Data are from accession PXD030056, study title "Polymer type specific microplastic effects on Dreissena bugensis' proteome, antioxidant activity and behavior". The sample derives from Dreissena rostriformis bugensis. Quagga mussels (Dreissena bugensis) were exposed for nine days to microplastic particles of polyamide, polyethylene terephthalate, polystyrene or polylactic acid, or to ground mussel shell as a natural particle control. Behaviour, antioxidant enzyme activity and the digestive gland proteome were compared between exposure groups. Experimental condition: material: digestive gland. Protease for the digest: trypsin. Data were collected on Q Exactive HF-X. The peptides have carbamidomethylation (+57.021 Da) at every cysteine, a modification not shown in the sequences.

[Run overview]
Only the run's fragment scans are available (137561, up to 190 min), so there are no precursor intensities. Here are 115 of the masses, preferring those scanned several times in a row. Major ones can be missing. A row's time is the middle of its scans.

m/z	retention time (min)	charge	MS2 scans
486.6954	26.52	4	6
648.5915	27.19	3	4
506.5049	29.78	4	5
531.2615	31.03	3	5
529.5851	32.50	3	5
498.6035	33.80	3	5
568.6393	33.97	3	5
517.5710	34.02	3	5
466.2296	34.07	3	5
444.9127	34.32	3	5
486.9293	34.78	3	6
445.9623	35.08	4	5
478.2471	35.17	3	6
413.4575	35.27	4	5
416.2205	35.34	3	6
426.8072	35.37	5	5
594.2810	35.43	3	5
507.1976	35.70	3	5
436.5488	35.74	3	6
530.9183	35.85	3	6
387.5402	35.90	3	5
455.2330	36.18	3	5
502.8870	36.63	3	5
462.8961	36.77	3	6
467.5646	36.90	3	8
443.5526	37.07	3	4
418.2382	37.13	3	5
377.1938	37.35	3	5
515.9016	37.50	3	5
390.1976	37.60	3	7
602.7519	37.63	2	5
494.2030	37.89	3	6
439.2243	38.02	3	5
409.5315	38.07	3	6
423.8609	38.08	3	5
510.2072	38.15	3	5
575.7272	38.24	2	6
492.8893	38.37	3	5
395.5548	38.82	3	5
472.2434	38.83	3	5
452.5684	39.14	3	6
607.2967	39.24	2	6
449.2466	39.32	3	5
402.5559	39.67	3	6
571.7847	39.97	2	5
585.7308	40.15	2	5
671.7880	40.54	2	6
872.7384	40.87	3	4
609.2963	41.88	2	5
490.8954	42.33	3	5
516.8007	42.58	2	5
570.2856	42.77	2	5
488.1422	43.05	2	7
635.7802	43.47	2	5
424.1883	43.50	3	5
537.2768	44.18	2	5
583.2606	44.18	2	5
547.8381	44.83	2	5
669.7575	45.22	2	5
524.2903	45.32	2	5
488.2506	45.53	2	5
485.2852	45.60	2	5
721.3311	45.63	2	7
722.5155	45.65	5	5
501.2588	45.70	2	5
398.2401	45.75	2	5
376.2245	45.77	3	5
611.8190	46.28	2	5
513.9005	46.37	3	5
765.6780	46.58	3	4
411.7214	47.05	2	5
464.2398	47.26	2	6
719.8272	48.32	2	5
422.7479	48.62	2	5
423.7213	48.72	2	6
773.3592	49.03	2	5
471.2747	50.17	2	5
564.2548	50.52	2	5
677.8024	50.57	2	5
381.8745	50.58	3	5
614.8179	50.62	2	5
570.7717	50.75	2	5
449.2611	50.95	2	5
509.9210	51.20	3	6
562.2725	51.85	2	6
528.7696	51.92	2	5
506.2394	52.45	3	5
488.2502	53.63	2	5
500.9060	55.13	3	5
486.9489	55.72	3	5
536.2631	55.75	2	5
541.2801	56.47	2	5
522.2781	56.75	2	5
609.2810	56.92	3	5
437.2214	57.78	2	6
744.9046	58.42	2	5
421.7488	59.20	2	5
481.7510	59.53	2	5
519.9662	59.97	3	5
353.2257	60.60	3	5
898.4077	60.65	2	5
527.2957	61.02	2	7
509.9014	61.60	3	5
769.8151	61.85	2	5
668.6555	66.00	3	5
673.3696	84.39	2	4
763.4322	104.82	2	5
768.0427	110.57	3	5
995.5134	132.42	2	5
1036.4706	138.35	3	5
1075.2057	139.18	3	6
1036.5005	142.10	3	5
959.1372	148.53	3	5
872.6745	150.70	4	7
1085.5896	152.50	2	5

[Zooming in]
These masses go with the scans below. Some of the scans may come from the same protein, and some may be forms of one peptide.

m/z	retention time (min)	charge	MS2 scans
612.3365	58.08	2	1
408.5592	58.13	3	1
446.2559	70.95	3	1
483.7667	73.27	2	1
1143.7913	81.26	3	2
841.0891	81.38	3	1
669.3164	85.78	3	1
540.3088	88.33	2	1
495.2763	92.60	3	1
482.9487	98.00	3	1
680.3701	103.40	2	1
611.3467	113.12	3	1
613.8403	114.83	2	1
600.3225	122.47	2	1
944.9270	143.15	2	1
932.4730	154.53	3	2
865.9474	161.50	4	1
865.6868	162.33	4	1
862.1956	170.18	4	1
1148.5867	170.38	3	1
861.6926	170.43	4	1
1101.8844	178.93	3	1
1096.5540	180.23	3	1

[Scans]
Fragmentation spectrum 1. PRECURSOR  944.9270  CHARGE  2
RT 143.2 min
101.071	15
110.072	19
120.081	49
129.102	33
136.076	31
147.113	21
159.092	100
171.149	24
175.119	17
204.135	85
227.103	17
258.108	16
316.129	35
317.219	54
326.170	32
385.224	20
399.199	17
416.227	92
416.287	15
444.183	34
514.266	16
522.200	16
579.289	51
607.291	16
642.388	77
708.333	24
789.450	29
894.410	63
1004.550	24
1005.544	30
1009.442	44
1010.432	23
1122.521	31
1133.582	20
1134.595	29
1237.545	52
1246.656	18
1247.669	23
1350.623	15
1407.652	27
Sequence: YGFNGLDLDWEYPGSR
Chance of being right: 0.95
Alternatives: n/a
Source protein: Chitinase (DPMN_170692, A0A9D4DZV5, Dreissena polymorpha)
Ions assigned:
- y1, 175.12
- y4, 416.23
- y5, 579.29
- y6, 708.33
- y7, 894.41
- y8, 1009.44
- y9, 1122.52
- y10, 1237.55
- y11, 1350.62
- y12, 1407.65
- y4-NH3, 399.20
- b5-NH3, 522.20
- WE internal, 316.13
- Imm-F, 120.08
- Imm-Y, 136.08
- Imm-W, 159.09

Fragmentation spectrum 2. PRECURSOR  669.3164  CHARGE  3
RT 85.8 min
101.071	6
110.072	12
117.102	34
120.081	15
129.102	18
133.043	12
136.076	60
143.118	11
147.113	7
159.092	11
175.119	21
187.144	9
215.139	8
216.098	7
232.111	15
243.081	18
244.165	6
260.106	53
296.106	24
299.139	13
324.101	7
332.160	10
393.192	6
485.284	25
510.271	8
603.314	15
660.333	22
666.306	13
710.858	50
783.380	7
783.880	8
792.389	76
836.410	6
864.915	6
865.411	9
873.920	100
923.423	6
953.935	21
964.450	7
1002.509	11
Sequence: VCYYTNWSQYRPGVGR
Chance of being right: 0.99
Alternatives: n/a
Source protein: Chitinase (DPMN_170692, A0A9D4DZV5, Dreissena polymorpha)
Ions assigned:
- y1, 175.12
- y5, 485.28
- y9^2+, 510.27
- y10^2+, 603.31
- y11^2+, 660.33
- y12^2+, 710.86
- y13^2+, 792.39
- y14^2+, 873.92
- y15^2+, 953.94
- b2, 260.11
- y9-NH3, 1002.51
- y13-H2O^2+, 783.38
- y13-NH3^2+, 783.88
- y14-H2O^2+, 864.92
- y14-NH3^2+, 865.41
- a2, 232.11
- TN internal, 216.10
- CY-CO internal, 296.11
- CY internal, 324.10
- Imm-Q, 101.07
- Imm-C(cam), 133.04
- Imm-Y, 136.08
- Imm-W, 159.09

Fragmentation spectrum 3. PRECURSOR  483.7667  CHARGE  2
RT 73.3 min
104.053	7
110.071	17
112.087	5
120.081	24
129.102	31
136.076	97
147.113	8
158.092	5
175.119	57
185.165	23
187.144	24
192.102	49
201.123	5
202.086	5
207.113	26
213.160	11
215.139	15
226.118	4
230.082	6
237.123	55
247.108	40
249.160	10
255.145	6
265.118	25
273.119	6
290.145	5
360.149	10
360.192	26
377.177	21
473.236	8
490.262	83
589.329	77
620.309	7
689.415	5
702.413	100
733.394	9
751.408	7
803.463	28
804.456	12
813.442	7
Sequence: YTLVISDR
Chance of being right: 0.99
Alternatives: n/a
Source protein: Large ribosomal subunit protein eL38 (DPMN_036254, A0A9D4RLS2, Dreissena polymorpha)
Ions assigned:
- y1, 175.12
- y2, 290.15
- y3, 377.18
- y4, 490.26
- y5, 589.33
- y6, 702.41
- y7, 803.46
- b2, 265.12
- y1-NH3, 158.09
- y2-NH3, 273.12
- y3-NH3, 360.15
- y4-NH3, 473.24
- b2-H2O, 247.11
- b3-H2O, 360.19
- a2, 237.12
- LV-CO internal, 185.17
- TL-CO internal, 187.14
- IS internal, 201.12
- LV internal, 213.16
- TL internal, 215.14
- Imm-R-NH3, 112.09
- Imm-Y, 136.08

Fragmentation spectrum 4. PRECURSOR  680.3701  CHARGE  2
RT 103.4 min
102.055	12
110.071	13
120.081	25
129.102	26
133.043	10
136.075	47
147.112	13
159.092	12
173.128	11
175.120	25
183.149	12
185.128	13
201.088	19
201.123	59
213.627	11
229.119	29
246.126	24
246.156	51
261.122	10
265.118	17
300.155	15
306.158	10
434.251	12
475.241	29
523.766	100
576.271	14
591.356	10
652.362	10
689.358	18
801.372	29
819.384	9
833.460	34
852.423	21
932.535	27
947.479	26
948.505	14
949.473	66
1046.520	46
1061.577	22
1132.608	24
Sequence: LSLPPYLTNDAR
Chance of being right: 0.99
Alternatives: n/a
Source protein: Ribosomal protein S6 kinase (DPMN_015998, A0A9D4N8U9, Dreissena polymorpha)
Ions assigned:
- y1, 175.12
- y2, 246.16
- y5, 576.27
- y6, 689.36
- y7, 852.42
- y8, 949.47
- y8^2+, 475.24
- y9, 1046.52
- y9^2+, 523.77
- b2, 201.12
- a2, 173.13
- PY internal, 261.12
- Imm-Y, 136.08
Probable co-eluting peptide: DIAEVNQFGVIR/2 at m/z 680.86, with b2 229.12, b3 300.16, y7 833.46, y8 932.54, y9 1061.58, y10 1132.61

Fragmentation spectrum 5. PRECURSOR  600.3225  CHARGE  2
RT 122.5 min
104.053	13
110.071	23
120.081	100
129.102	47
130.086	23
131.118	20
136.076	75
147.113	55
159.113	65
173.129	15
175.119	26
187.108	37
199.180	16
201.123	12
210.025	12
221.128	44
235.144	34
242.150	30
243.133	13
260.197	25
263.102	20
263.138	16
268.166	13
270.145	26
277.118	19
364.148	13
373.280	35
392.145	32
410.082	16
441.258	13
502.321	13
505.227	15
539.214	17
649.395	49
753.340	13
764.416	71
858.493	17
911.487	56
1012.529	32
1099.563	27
Sequence: VSTFDFELLK picked at isotope +1
Chance of being right: 0.99
Alternatives: n/a
Source protein: Ribosomal protein S6 kinase (DPMN_015998, A0A9D4N8U9, Dreissena polymorpha)
Ions assigned:
- y1, 147.11
- y2, 260.20
- y3, 373.28
- y4, 502.32
- y5, 649.40
- y6, 764.42
- y7, 911.49
- y8, 1012.53
- y9, 1099.56
- b2, 187.11
- y1-H2O, 129.10
- y1-NH3, 130.09
- b3-H2O, 270.15
- a2, 159.11
- EL internal, 243.13
- FD internal, 263.10
- FE internal, 277.12
- TFD internal, 364.15
- DFE internal, 392.15
- DFEL internal, 505.23
- FDFE internal, 539.21
- Imm-F, 120.08

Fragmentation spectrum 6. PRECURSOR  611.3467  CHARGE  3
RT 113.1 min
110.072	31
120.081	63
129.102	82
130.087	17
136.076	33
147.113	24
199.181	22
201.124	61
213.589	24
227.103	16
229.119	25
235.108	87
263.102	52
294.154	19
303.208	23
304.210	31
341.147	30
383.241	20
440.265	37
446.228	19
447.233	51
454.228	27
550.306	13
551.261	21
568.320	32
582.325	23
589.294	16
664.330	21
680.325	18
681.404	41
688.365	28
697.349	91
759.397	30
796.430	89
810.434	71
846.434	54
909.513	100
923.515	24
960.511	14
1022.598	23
Sequence: DLKPENILLDLQGHVK
Chance of being right: 0.99
Alternatives: n/a
Source protein: Ribosomal protein S6 kinase (DPMN_015998, A0A9D4N8U9, Dreissena polymorpha)
Ions assigned:
- y1, 147.11
- y3, 383.24
- y4, 440.27
- y5, 568.32
- y6, 681.40
- y7, 796.43
- y8, 909.51
- y9, 1022.60
- b2, 229.12
- b6, 697.35
- b7, 810.43
- b8, 923.52
- y1-H2O, 129.10
- y1-NH3, 130.09
- b6-NH3, 680.33
- a2, 201.12
- PE internal, 227.10
- GHV internal, 294.15
- PEN internal, 341.15
- PENI internal, 454.23
- Imm-H, 110.07

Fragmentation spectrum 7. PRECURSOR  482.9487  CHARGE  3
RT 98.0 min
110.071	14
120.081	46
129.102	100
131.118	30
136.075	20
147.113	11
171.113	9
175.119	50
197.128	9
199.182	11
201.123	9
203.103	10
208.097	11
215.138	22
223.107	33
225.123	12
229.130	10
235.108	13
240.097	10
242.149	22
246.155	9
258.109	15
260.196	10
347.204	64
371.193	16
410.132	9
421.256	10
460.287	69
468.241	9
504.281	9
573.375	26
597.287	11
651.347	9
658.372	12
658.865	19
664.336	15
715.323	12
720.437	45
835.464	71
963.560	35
Sequence: IQEIKDFLLTAR
Chance of being right: 0.99
Alternatives: n/a
Source protein: Large ribosomal subunit protein eL38 (DPMN_036254, A0A9D4RLS2, Dreissena polymorpha)
Ions assigned:
- y1, 175.12
- y2, 246.16
- y3, 347.20
- y4, 460.29
- y5, 573.38
- y6, 720.44
- y7, 835.46
- y8, 963.56
- b2, 242.15
- b3, 371.19
- y2-NH3, 229.13
- y11-H2O^2+, 658.37
- y11-NH3^2+, 658.87
- b2-NH3, 225.12
- LT-H2O internal, 197.13
- LT internal, 215.14
- QE-H2O internal, 240.10
- QE internal, 258.11
- IKDF internal, 504.28
- Imm-F, 120.08

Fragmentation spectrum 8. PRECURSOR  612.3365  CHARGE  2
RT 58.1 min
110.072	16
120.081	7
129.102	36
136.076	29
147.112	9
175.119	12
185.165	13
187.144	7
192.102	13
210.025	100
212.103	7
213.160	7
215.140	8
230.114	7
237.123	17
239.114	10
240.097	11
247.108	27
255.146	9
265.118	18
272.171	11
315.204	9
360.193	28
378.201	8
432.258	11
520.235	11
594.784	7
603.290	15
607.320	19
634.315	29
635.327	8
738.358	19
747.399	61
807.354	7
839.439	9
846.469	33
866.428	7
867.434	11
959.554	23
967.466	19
Against scan 3, this peptide measures about 257.14 Da heavier. Shared peaks include scan 3's b2. Moved by the same mass: that scan's y1 to 432.26 (y3 here), y3 to 634.32 (y5 here), y4 to 747.40 (y6 here), y5 to 846.47 (y7 here), y6 to 959.55 (y8 here).
Sequence: YTLVISDREK
Chance of being right: 0.99
Alternatives: n/a
Source protein: Large ribosomal subunit protein eL38 (DPMN_036254, A0A9D4RLS2, Dreissena polymorpha)
Ions assigned:
- y1, 147.11
- y3, 432.26
- y5, 634.32
- y6, 747.40
- y7, 846.47
- y8, 959.55
- b2, 265.12
- b3, 378.20
- y1-H2O, 129.10
- b2-H2O, 247.11
- b3-H2O, 360.19
- a2, 237.12
- LV-CO internal, 185.17
- TL-CO internal, 187.14
- LV internal, 213.16
- TL internal, 215.14
- Imm-Y, 136.08

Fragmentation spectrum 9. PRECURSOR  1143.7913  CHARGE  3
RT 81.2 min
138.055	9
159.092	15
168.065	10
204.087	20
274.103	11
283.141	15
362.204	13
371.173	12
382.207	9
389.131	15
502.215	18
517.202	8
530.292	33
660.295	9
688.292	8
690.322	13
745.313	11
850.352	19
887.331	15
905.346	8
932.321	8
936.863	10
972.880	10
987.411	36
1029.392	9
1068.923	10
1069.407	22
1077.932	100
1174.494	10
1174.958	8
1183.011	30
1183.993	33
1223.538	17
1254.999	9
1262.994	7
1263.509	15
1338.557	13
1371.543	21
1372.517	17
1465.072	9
Sequence: unidentified

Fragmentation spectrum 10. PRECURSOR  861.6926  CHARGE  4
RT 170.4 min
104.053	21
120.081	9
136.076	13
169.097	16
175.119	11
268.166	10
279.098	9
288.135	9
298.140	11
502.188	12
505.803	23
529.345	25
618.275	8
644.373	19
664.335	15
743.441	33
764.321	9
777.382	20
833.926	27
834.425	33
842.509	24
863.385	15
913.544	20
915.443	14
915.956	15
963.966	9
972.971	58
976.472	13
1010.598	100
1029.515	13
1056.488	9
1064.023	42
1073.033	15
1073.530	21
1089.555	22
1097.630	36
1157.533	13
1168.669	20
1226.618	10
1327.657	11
Sequence: RDDDYVVLIHTPELYDLSMASPAVVDQLLR
Chance of being right: 0.99
Alternatives: n/a
Source protein: UspA domain-containing protein (DPMN_118414, A0A9D4JLW2, Dreissena polymorpha)
Ions assigned:
- y1, 175.12
- y4, 529.35
- y5, 644.37
- y6, 743.44
- y7, 842.51
- y8, 913.54
- y9, 1010.60
- y9^2+, 505.80
- y10, 1097.63
- y11, 1168.67
- b4, 502.19
- b6, 764.32
- b7, 863.39
- b8, 976.47
- b9, 1089.56
- b10, 1226.62
- b11, 1327.66
- b11^2+, 664.34
- b13^2+, 777.38
- b14^2+, 833.93
- b16^2+, 972.97
- b17^2+, 1029.52
- b18^2+, 1073.03
- b16-H2O^2+, 963.97
- b18-H2O^2+, 1064.02
- PA internal, 169.10
- PAV internal, 268.17
- DY internal, 279.10
- PELYD internal, 618.28
- Imm-M, 104.05
- Imm-Y, 136.08
- b14^2+ M+1, 834.43
- b18^2+ M+1, 1073.53

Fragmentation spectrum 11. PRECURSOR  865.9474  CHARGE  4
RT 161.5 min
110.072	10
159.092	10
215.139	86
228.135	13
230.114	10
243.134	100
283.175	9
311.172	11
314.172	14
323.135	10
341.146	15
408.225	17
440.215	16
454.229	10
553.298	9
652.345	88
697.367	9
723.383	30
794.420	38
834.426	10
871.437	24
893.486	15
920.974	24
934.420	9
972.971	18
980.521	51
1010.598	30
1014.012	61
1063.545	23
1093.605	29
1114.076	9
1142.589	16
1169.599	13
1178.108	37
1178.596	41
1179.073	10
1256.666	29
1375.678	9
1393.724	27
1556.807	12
Sequence: no confident match

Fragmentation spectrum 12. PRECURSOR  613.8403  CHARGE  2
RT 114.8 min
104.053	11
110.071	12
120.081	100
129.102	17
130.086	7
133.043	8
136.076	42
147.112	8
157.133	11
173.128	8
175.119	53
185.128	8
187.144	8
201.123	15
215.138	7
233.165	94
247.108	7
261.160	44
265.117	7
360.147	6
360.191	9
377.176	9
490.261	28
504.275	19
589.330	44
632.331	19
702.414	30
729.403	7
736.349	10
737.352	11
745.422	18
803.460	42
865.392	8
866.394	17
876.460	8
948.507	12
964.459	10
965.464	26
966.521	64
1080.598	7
Relative to scan 3, this peptide measures about 260.15 Da heavier. Recurring here: scan 3's y1, y3, y4, y5, y6 and y7.
Sequence: FLYTLVISDR
Chance of being right: 0.99
Alternatives: n/a
Source protein: Large ribosomal subunit protein eL38 (DPMN_036254, A0A9D4RLS2, Dreissena polymorpha)
Ions assigned:
- y1, 175.12
- y3, 377.18
- y4, 490.26
- y5, 589.33
- y6, 702.41
- y7, 803.46
- y8, 966.52
- b2, 261.16
- y3-NH3, 360.15
- y8-H2O, 948.51
- a2, 233.17
- IS-CO internal, 173.13
- TL-CO internal, 187.14
- IS internal, 201.12
- TL internal, 215.14
- YT-H2O internal, 247.11
- YT internal, 265.12
- Imm-F, 120.08
- Imm-Y, 136.08

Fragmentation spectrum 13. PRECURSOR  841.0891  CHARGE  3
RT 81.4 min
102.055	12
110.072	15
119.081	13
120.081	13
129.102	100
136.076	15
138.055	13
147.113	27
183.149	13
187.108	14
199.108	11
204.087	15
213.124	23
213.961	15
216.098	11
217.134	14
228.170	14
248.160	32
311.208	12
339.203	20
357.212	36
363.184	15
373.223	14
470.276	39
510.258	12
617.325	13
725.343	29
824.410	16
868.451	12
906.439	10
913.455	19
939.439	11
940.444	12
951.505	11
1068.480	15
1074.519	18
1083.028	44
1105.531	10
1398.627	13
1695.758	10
Sequence: KVEPPFKPSLTNDEDVSQFDTK
Chance of being right: 0.99
Alternatives: n/a
Source protein: Ribosomal protein S6 kinase (DPMN_015998, A0A9D4N8U9, Dreissena polymorpha)
Ions assigned:
- y1, 147.11
- y2, 248.16
- y3, 363.18
- y4, 510.26
- y6, 725.34
- y7, 824.41
- y8, 939.44
- y9, 1068.48
- y15, 1695.76
- y19^2+, 1083.03
- b2, 228.17
- b3, 357.21
- y1-H2O, 129.10
- y19-NH3^2+, 1074.52
- b3-H2O, 339.20
- VS internal, 187.11
- TN internal, 216.10
- PFK internal, 373.22
- PPFK internal, 470.28
- Imm-E, 102.06
- Imm-F, 120.08
- y8 M+1, 940.44

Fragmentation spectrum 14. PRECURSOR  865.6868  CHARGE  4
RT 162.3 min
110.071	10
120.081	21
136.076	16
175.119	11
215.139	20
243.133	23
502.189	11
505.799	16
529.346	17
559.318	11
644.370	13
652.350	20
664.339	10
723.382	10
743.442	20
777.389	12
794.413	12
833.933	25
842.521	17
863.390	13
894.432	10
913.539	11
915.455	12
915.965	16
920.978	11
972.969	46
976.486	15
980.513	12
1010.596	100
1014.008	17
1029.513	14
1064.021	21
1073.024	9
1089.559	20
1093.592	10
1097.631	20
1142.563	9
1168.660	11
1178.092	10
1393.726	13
Against scan 10, the neutral mass is about 15.98 Da heavier. Shared peaks include that scan's y5, y6, y7, y8, y9, y9^2+, y10 and y11.
Sequence: RDDDYVVLIHTPELYDLSM[+15.9949]ASPAVVDQLLR
Chance of being right: 0.90
Alternatives: n/a
Source protein: UspA domain-containing protein (DPMN_118414, A0A9D4JLW2, Dreissena polymorpha)
Ions assigned:
- y1, 175.12
- y4, 529.35
- y5, 644.37
- y6, 743.44
- y7, 842.52
- y8, 913.54
- y9, 1010.60
- y9^2+, 505.80
- y10, 1097.63
- y11, 1168.66
- b4, 502.19
- b7, 863.39
- b8, 976.49
- b9, 1089.56
- b11^2+, 664.34
- b13^2+, 777.39
- b14^2+, 833.93
- b15^2+, 915.46
- b16^2+, 972.97
- b17^2+, 1029.51
- b18^2+, 1073.02
- b18-H2O^2+, 1064.02
- EL-CO internal, 215.14
- EL internal, 243.13
- Imm-H, 110.07
- Imm-Y, 136.08

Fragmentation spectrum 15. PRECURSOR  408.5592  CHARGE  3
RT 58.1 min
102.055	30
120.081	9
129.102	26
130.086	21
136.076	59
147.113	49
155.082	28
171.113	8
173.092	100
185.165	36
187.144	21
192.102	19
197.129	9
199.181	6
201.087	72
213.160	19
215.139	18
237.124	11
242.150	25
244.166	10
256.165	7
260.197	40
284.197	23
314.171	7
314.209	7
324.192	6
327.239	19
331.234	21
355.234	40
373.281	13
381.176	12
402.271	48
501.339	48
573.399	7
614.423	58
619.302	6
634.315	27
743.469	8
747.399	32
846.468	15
The same neutral mass as scan 8, in a different charge state and at about the same time. Recurring here: scan 8's y1, y5, y6 and y7.
Sequence: YTLVISDREK
Chance of being right: 0.90
Alternatives: n/a
Source protein: Large ribosomal subunit protein eL38 (DPMN_036254, A0A9D4RLS2, Dreissena polymorpha)
Ions assigned:
- y1, 147.11
- y5, 634.32
- y6, 747.40
- y7, 846.47
- y1-H2O, 129.10
- y1-NH3, 130.09
- a2, 237.12
- TLV internal, 314.21
- Imm-E, 102.06
- Imm-Y, 136.08

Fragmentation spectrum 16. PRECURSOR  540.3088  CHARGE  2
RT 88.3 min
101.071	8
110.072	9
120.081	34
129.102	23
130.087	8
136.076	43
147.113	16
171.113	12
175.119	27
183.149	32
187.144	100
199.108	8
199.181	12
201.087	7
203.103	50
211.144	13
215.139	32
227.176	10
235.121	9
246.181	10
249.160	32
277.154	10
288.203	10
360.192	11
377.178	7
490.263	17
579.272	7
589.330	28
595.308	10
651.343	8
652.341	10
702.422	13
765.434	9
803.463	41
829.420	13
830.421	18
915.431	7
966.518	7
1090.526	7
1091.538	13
Compared with scan 3, this peptide measures about 113.08 Da heavier. The peaks in common include scan 3's y1, y3, y4, y5, y6 and y7.
Sequence: LYTLVISDR
Chance of being right: 0.99
Alternatives: n/a
Source protein: Large ribosomal subunit protein eL38 (DPMN_036254, A0A9D4RLS2, Dreissena polymorpha)
Ions assigned:
- y1, 175.12
- y3, 377.18
- y4, 490.26
- y5, 589.33
- y6, 702.42
- y7, 803.46
- y8, 966.52
- b2, 277.15
- b3-H2O, 360.19
- a2, 249.16
- Imm-Y, 136.08

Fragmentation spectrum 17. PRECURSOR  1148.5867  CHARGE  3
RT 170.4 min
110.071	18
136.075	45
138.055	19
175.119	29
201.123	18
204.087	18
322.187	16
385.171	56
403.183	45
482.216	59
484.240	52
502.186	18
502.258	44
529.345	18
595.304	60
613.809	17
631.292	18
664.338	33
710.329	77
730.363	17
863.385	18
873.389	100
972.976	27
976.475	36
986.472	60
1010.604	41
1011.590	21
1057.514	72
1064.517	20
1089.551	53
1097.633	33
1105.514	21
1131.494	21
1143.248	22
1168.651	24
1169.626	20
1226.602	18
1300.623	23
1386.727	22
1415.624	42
The same neutral mass as scan 10, at another charge and at about the same time. Shared peaks include that scan's b10, b11^2+, b16^2+, y1, y4, y9, y10 and y11.
Sequence: RDDDYVVLIHTPELYDLSMASPAVVDQLLR
Chance of being right: 0.90
Alternatives: n/a
Source protein: UspA domain-containing protein (DPMN_118414, A0A9D4JLW2, Dreissena polymorpha)
Ions assigned:
- y1, 175.12
- y4, 529.35
- y9, 1010.60
- y10, 1097.63
- y11, 1168.65
- y13, 1386.73
- b4, 502.19
- b7, 863.39
- b8, 976.48
- b9, 1089.55
- b10, 1226.60
- b10^2+, 613.81
- b11^2+, 664.34
- b16^2+, 972.98
- b18-NH3^2+, 1064.52
- Imm-H, 110.07
- Imm-Y, 136.08

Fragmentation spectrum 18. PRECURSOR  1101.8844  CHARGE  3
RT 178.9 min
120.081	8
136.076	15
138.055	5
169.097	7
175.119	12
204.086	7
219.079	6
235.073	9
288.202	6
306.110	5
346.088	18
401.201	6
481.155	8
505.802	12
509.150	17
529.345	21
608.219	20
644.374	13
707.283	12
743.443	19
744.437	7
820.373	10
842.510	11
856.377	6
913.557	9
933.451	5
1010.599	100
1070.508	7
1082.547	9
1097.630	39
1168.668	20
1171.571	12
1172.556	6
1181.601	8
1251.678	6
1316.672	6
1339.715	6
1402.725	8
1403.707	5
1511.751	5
Against scan 14, this peptide measures about 156.09 Da lighter. Shared peaks include that scan's y5, y6, y7, y8, y9, y9^2+, y10 and y11. Moved by the same mass: that scan's b9 to 933.45 (b8 here).
Sequence: DDDYVVLIHTPELYDLSM[+15.9949]ASPAVVDQLLR
Chance of being right: 0.99
Alternatives: n/a
Source protein: UspA domain-containing protein (DPMN_118414, A0A9D4JLW2, Dreissena polymorpha)
Ions assigned:
- y1, 175.12
- y2, 288.20
- y4, 529.35
- y5, 644.37
- y6, 743.44
- y7, 842.51
- y8, 913.56
- y9, 1010.60
- y9^2+, 505.80
- y10, 1097.63
- y11, 1168.67
- y13, 1402.73
- b3, 346.09
- b4, 509.15
- b5, 608.22
- b6, 707.28
- b7, 820.37
- b8, 933.45
- b9, 1070.51
- b10, 1171.57
- y24-H2O^2+, 1339.72
- a4, 481.16
- PA internal, 169.10
- M[+15.9949]A internal, 219.08
- SM[+15.9949] internal, 235.07
- SM[+15.9949]A internal, 306.11
- Imm-Y, 136.08

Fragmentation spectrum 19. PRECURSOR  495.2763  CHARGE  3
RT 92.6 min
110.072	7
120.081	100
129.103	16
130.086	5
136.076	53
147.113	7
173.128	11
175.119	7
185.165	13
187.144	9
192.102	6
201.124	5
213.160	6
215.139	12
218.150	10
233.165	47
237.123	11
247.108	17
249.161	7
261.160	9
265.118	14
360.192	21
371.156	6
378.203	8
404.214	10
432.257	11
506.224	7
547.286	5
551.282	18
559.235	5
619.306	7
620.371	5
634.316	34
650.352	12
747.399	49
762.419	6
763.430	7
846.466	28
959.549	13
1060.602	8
Relative to scan 12, this peptide measures about 257.14 Da heavier. Shared peaks include scan 12's b2. Shifted by that mass: scan 12's y1 to 432.26 (y3 here), y3 to 634.32 (y5 here), y4 to 747.40 (y6 here), y5 to 846.47 (y7 here), y6 to 959.55 (y8 here).
Sequence: FLYTLVISDREK
Chance of being right: 0.99
Alternatives: n/a
Source protein: Large ribosomal subunit protein eL38 (DPMN_036254, A0A9D4RLS2, Dreissena polymorpha)
Ions assigned:
- y1, 147.11
- y3, 432.26
- y4, 547.29
- y5, 634.32
- y6, 747.40
- y7, 846.47
- y8, 959.55
- y9, 1060.60
- b2, 261.16
- y1-H2O, 129.10
- y1-NH3, 130.09
- a2, 233.17
- IS-CO internal, 173.13
- LV-CO internal, 185.17
- TL-CO internal, 187.14
- IS internal, 201.12
- LV internal, 213.16
- TL internal, 215.14
- YT-CO internal, 237.12
- YT-H2O internal, 247.11
- YT internal, 265.12
- LYT-H2O internal, 360.19
- LYT internal, 378.20
- Imm-F, 120.08
- Imm-Y, 136.08
Probable co-eluting peptide: SPASDTYIVFGEAK/3 at m/z 495.58, with y2 218.15, y4 404.21, y5 551.28, b6 559.24, y6 650.35, y7 763.43

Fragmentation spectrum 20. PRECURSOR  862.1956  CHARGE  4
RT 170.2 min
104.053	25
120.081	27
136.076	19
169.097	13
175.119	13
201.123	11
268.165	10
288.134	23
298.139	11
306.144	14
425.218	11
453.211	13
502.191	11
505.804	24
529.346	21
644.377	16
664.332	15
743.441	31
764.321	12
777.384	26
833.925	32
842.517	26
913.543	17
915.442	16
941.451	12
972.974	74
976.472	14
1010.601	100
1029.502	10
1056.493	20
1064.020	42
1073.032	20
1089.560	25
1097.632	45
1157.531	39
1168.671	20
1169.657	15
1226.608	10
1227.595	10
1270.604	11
Sequence: RDDDYVVLIHTPELYDLSMASPAVVDQLLR picked at isotope +2
Chance of being right: 0.99
Alternatives: n/a
Source protein: UspA domain-containing protein (DPMN_118414, A0A9D4JLW2, Dreissena polymorpha)
Ions assigned:
- y1, 175.12
- y4, 529.35
- y5, 644.38
- y6, 743.44
- y7, 842.52
- y8, 913.54
- y9, 1010.60
- y9^2+, 505.80
- y10, 1097.63
- y11, 1168.67
- b4, 502.19
- b6, 764.32
- b8, 976.47
- b9, 1089.56
- b10, 1226.61
- b11^2+, 664.33
- b13^2+, 777.38
- b14^2+, 833.93
- b16^2+, 972.97
- b17^2+, 1029.50
- b18^2+, 1073.03
- b18-H2O^2+, 1064.02
- PA internal, 169.10
- LS internal, 201.12
- PAV internal, 268.17
- Imm-M, 104.05
- Imm-Y, 136.08

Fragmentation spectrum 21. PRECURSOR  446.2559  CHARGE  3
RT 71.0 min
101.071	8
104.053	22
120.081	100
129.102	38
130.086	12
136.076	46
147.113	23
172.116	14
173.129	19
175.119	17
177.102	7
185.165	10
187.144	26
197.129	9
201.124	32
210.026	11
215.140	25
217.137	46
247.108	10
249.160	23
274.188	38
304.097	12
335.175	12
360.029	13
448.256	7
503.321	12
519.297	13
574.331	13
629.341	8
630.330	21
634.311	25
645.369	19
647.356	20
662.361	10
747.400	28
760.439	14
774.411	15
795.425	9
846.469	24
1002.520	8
Compared with scan 8, this peptide measures about 113.09 Da heavier. Shared peaks include scan 8's y1, y5, y6 and y7.
Sequence: LYTLVISDREK
Chance of being right: 0.75
Alternatives: n/a
Source protein: Large ribosomal subunit protein eL38 (DPMN_036254, A0A9D4RLS2, Dreissena polymorpha), if the peptide is right
Ions assigned:
- y1, 147.11
- y5, 634.31
- y6, 747.40
- y7, 846.47
- y1-H2O, 129.10
- y1-NH3, 130.09
- a2, 249.16
- Imm-Y, 136.08

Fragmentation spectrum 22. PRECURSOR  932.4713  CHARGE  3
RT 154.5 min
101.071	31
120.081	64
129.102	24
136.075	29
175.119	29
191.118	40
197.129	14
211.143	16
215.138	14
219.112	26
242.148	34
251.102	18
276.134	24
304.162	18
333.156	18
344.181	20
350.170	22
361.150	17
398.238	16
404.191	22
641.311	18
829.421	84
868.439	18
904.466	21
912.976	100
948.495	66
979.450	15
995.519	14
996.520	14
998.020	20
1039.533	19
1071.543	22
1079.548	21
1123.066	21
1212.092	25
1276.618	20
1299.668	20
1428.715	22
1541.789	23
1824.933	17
Sequence: AFQGFSYVAPSVLEDLNKPWIEER
Chance of being right: 0.99
Alternatives: n/a
Source protein: Ribosomal protein S6 kinase (DPMN_015998, A0A9D4N8U9, Dreissena polymorpha)
Ions assigned:
- y1, 175.12
- y2, 304.16
- y6, 829.42
- y8, 1071.54
- y10, 1299.67
- y11, 1428.72
- y12, 1541.79
- y15, 1824.93
- y15^2+, 912.98
- y16^2+, 948.50
- y17^2+, 998.02
- y18^2+, 1079.55
- y19^2+, 1123.07
- b2, 219.11
- b4, 404.19
- y15-NH3^2+, 904.47
- a2, 191.12
- SY internal, 251.10
- FQ internal, 276.13
- FQG internal, 333.16
- SYV internal, 350.17
- PSVLED internal, 641.31
- Imm-Q, 101.07
- Imm-F, 120.08
- Imm-Y, 136.08

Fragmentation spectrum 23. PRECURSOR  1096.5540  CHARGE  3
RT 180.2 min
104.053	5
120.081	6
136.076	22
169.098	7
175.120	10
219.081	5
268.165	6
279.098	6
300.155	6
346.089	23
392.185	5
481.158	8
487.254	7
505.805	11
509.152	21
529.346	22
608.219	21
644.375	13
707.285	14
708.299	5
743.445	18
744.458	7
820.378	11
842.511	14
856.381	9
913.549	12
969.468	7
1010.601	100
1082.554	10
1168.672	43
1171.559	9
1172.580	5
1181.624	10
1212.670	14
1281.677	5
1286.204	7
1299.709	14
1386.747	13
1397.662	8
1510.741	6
Against scan 18, this peptide measures about 15.99 Da lighter. Shared peaks include that scan's y4, y5, y6, y7, y8, y9, y9^2+ and y11. Shifted by that mass: that scan's y13 to 1386.75.
Sequence: DDDYVVLIHTPELYDLSMASPAVVDQLLR
Chance of being right: 0.99
Alternatives: n/a
Source protein: UspA domain-containing protein (DPMN_118414, A0A9D4JLW2, Dreissena polymorpha)
Ions assigned:
- y1, 175.12
- y4, 529.35
- y5, 644.38
- y6, 743.45
- y7, 842.51
- y8, 913.55
- y9, 1010.60
- y9^2+, 505.81
- y11, 1168.67
- y12, 1299.71
- y13, 1386.75
- b3, 346.09
- b4, 509.15
- b5, 608.22
- b6, 707.29
- b7, 820.38
- b10, 1171.56
- b12, 1397.66
- b13, 1510.74
- a4, 481.16
- PA internal, 169.10
- SM internal, 219.08
- PAV internal, 268.17
- DY internal, 279.10
- LYD internal, 392.19
- Imm-M, 104.05
- Imm-Y, 136.08

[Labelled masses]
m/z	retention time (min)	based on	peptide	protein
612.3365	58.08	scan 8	YTLVISDREK	Large ribosomal subunit protein eL38 (A0A9D4RLS2)
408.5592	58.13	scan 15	YTLVISDREK	Large ribosomal subunit protein eL38 (A0A9D4RLS2)
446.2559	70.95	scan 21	LYTLVISDREK (uncertain)	Large ribosomal subunit protein eL38 (A0A9D4RLS2), if the peptide is right
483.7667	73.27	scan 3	YTLVISDR	Large ribosomal subunit protein eL38 (A0A9D4RLS2)
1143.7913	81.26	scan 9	unknown	-
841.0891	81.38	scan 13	KVEPPFKPSLTNDEDVSQFDTK	Ribosomal protein S6 kinase (A0A9D4N8U9)
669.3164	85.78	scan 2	VCYYTNWSQYRPGVGR	Chitinase (A0A9D4DZV5)
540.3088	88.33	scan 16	LYTLVISDR	Large ribosomal subunit protein eL38 (A0A9D4RLS2)
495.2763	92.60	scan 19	FLYTLVISDREK	Large ribosomal subunit protein eL38 (A0A9D4RLS2)
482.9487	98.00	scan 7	IQEIKDFLLTAR	Large ribosomal subunit protein eL38 (A0A9D4RLS2)
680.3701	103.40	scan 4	LSLPPYLTNDAR	Ribosomal protein S6 kinase (A0A9D4N8U9)
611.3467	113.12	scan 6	DLKPENILLDLQGHVK	Ribosomal protein S6 kinase (A0A9D4N8U9)
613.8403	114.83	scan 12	FLYTLVISDR	Large ribosomal subunit protein eL38 (A0A9D4RLS2)
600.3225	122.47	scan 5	VSTFDFELLK picked at isotope +1	Ribosomal protein S6 kinase (A0A9D4N8U9)
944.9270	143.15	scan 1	YGFNGLDLDWEYPGSR	Chitinase (A0A9D4DZV5)
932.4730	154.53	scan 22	AFQGFSYVAPSVLEDLNKPWIEER	Ribosomal protein S6 kinase (A0A9D4N8U9)
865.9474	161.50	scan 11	unknown	-
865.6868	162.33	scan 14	RDDDYVVLIHTPELYDLSM[+15.9949]ASPAVVDQLLR	UspA domain-containing protein (A0A9D4JLW2)
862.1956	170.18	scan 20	RDDDYVVLIHTPELYDLSMASPAVVDQLLR picked at isotope +2	UspA domain-containing protein (A0A9D4JLW2)
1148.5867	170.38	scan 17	RDDDYVVLIHTPELYDLSMASPAVVDQLLR	UspA domain-containing protein (A0A9D4JLW2)
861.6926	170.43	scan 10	RDDDYVVLIHTPELYDLSMASPAVVDQLLR	UspA domain-containing protein (A0A9D4JLW2)
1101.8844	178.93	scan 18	DDDYVVLIHTPELYDLSM[+15.9949]ASPAVVDQLLR	UspA domain-containing protein (A0A9D4JLW2)
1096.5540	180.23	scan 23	DDDYVVLIHTPELYDLSMASPAVVDQLLR	UspA domain-containing protein (A0A9D4JLW2)

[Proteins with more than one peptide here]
- Scans 1 and 2: 2 peptides of Chitinase (DPMN_170692, A0A9D4DZV5, Dreissena polymorpha). These scans cover residues 35-50 and 140-155 of its 489 residues.
- Scans 3, 7, 8, 12, 15, 16 and 19: 6 peptides of Large ribosomal subunit protein eL38 (DPMN_036254, A0A9D4RLS2, Dreissena polymorpha). These scans cover residues 5-16 and 41-52 of its 70 residues. Scan 21 may belong here too.
- Scans 4, 5, 6, 13 and 22: 5 peptides of Ribosomal protein S6 kinase (DPMN_015998, A0A9D4N8U9, Dreissena polymorpha). These scans cover residues 62-71, 194-209, 286-297, 340-361 and 500-523 of its 602 residues.
- Scans 10, 14, 17, 18, 20 and 23: 2 peptides of UspA domain-containing protein (DPMN_118414, A0A9D4JLW2, Dreissena polymorpha). These scans cover residues 31-60 of its 83 residues.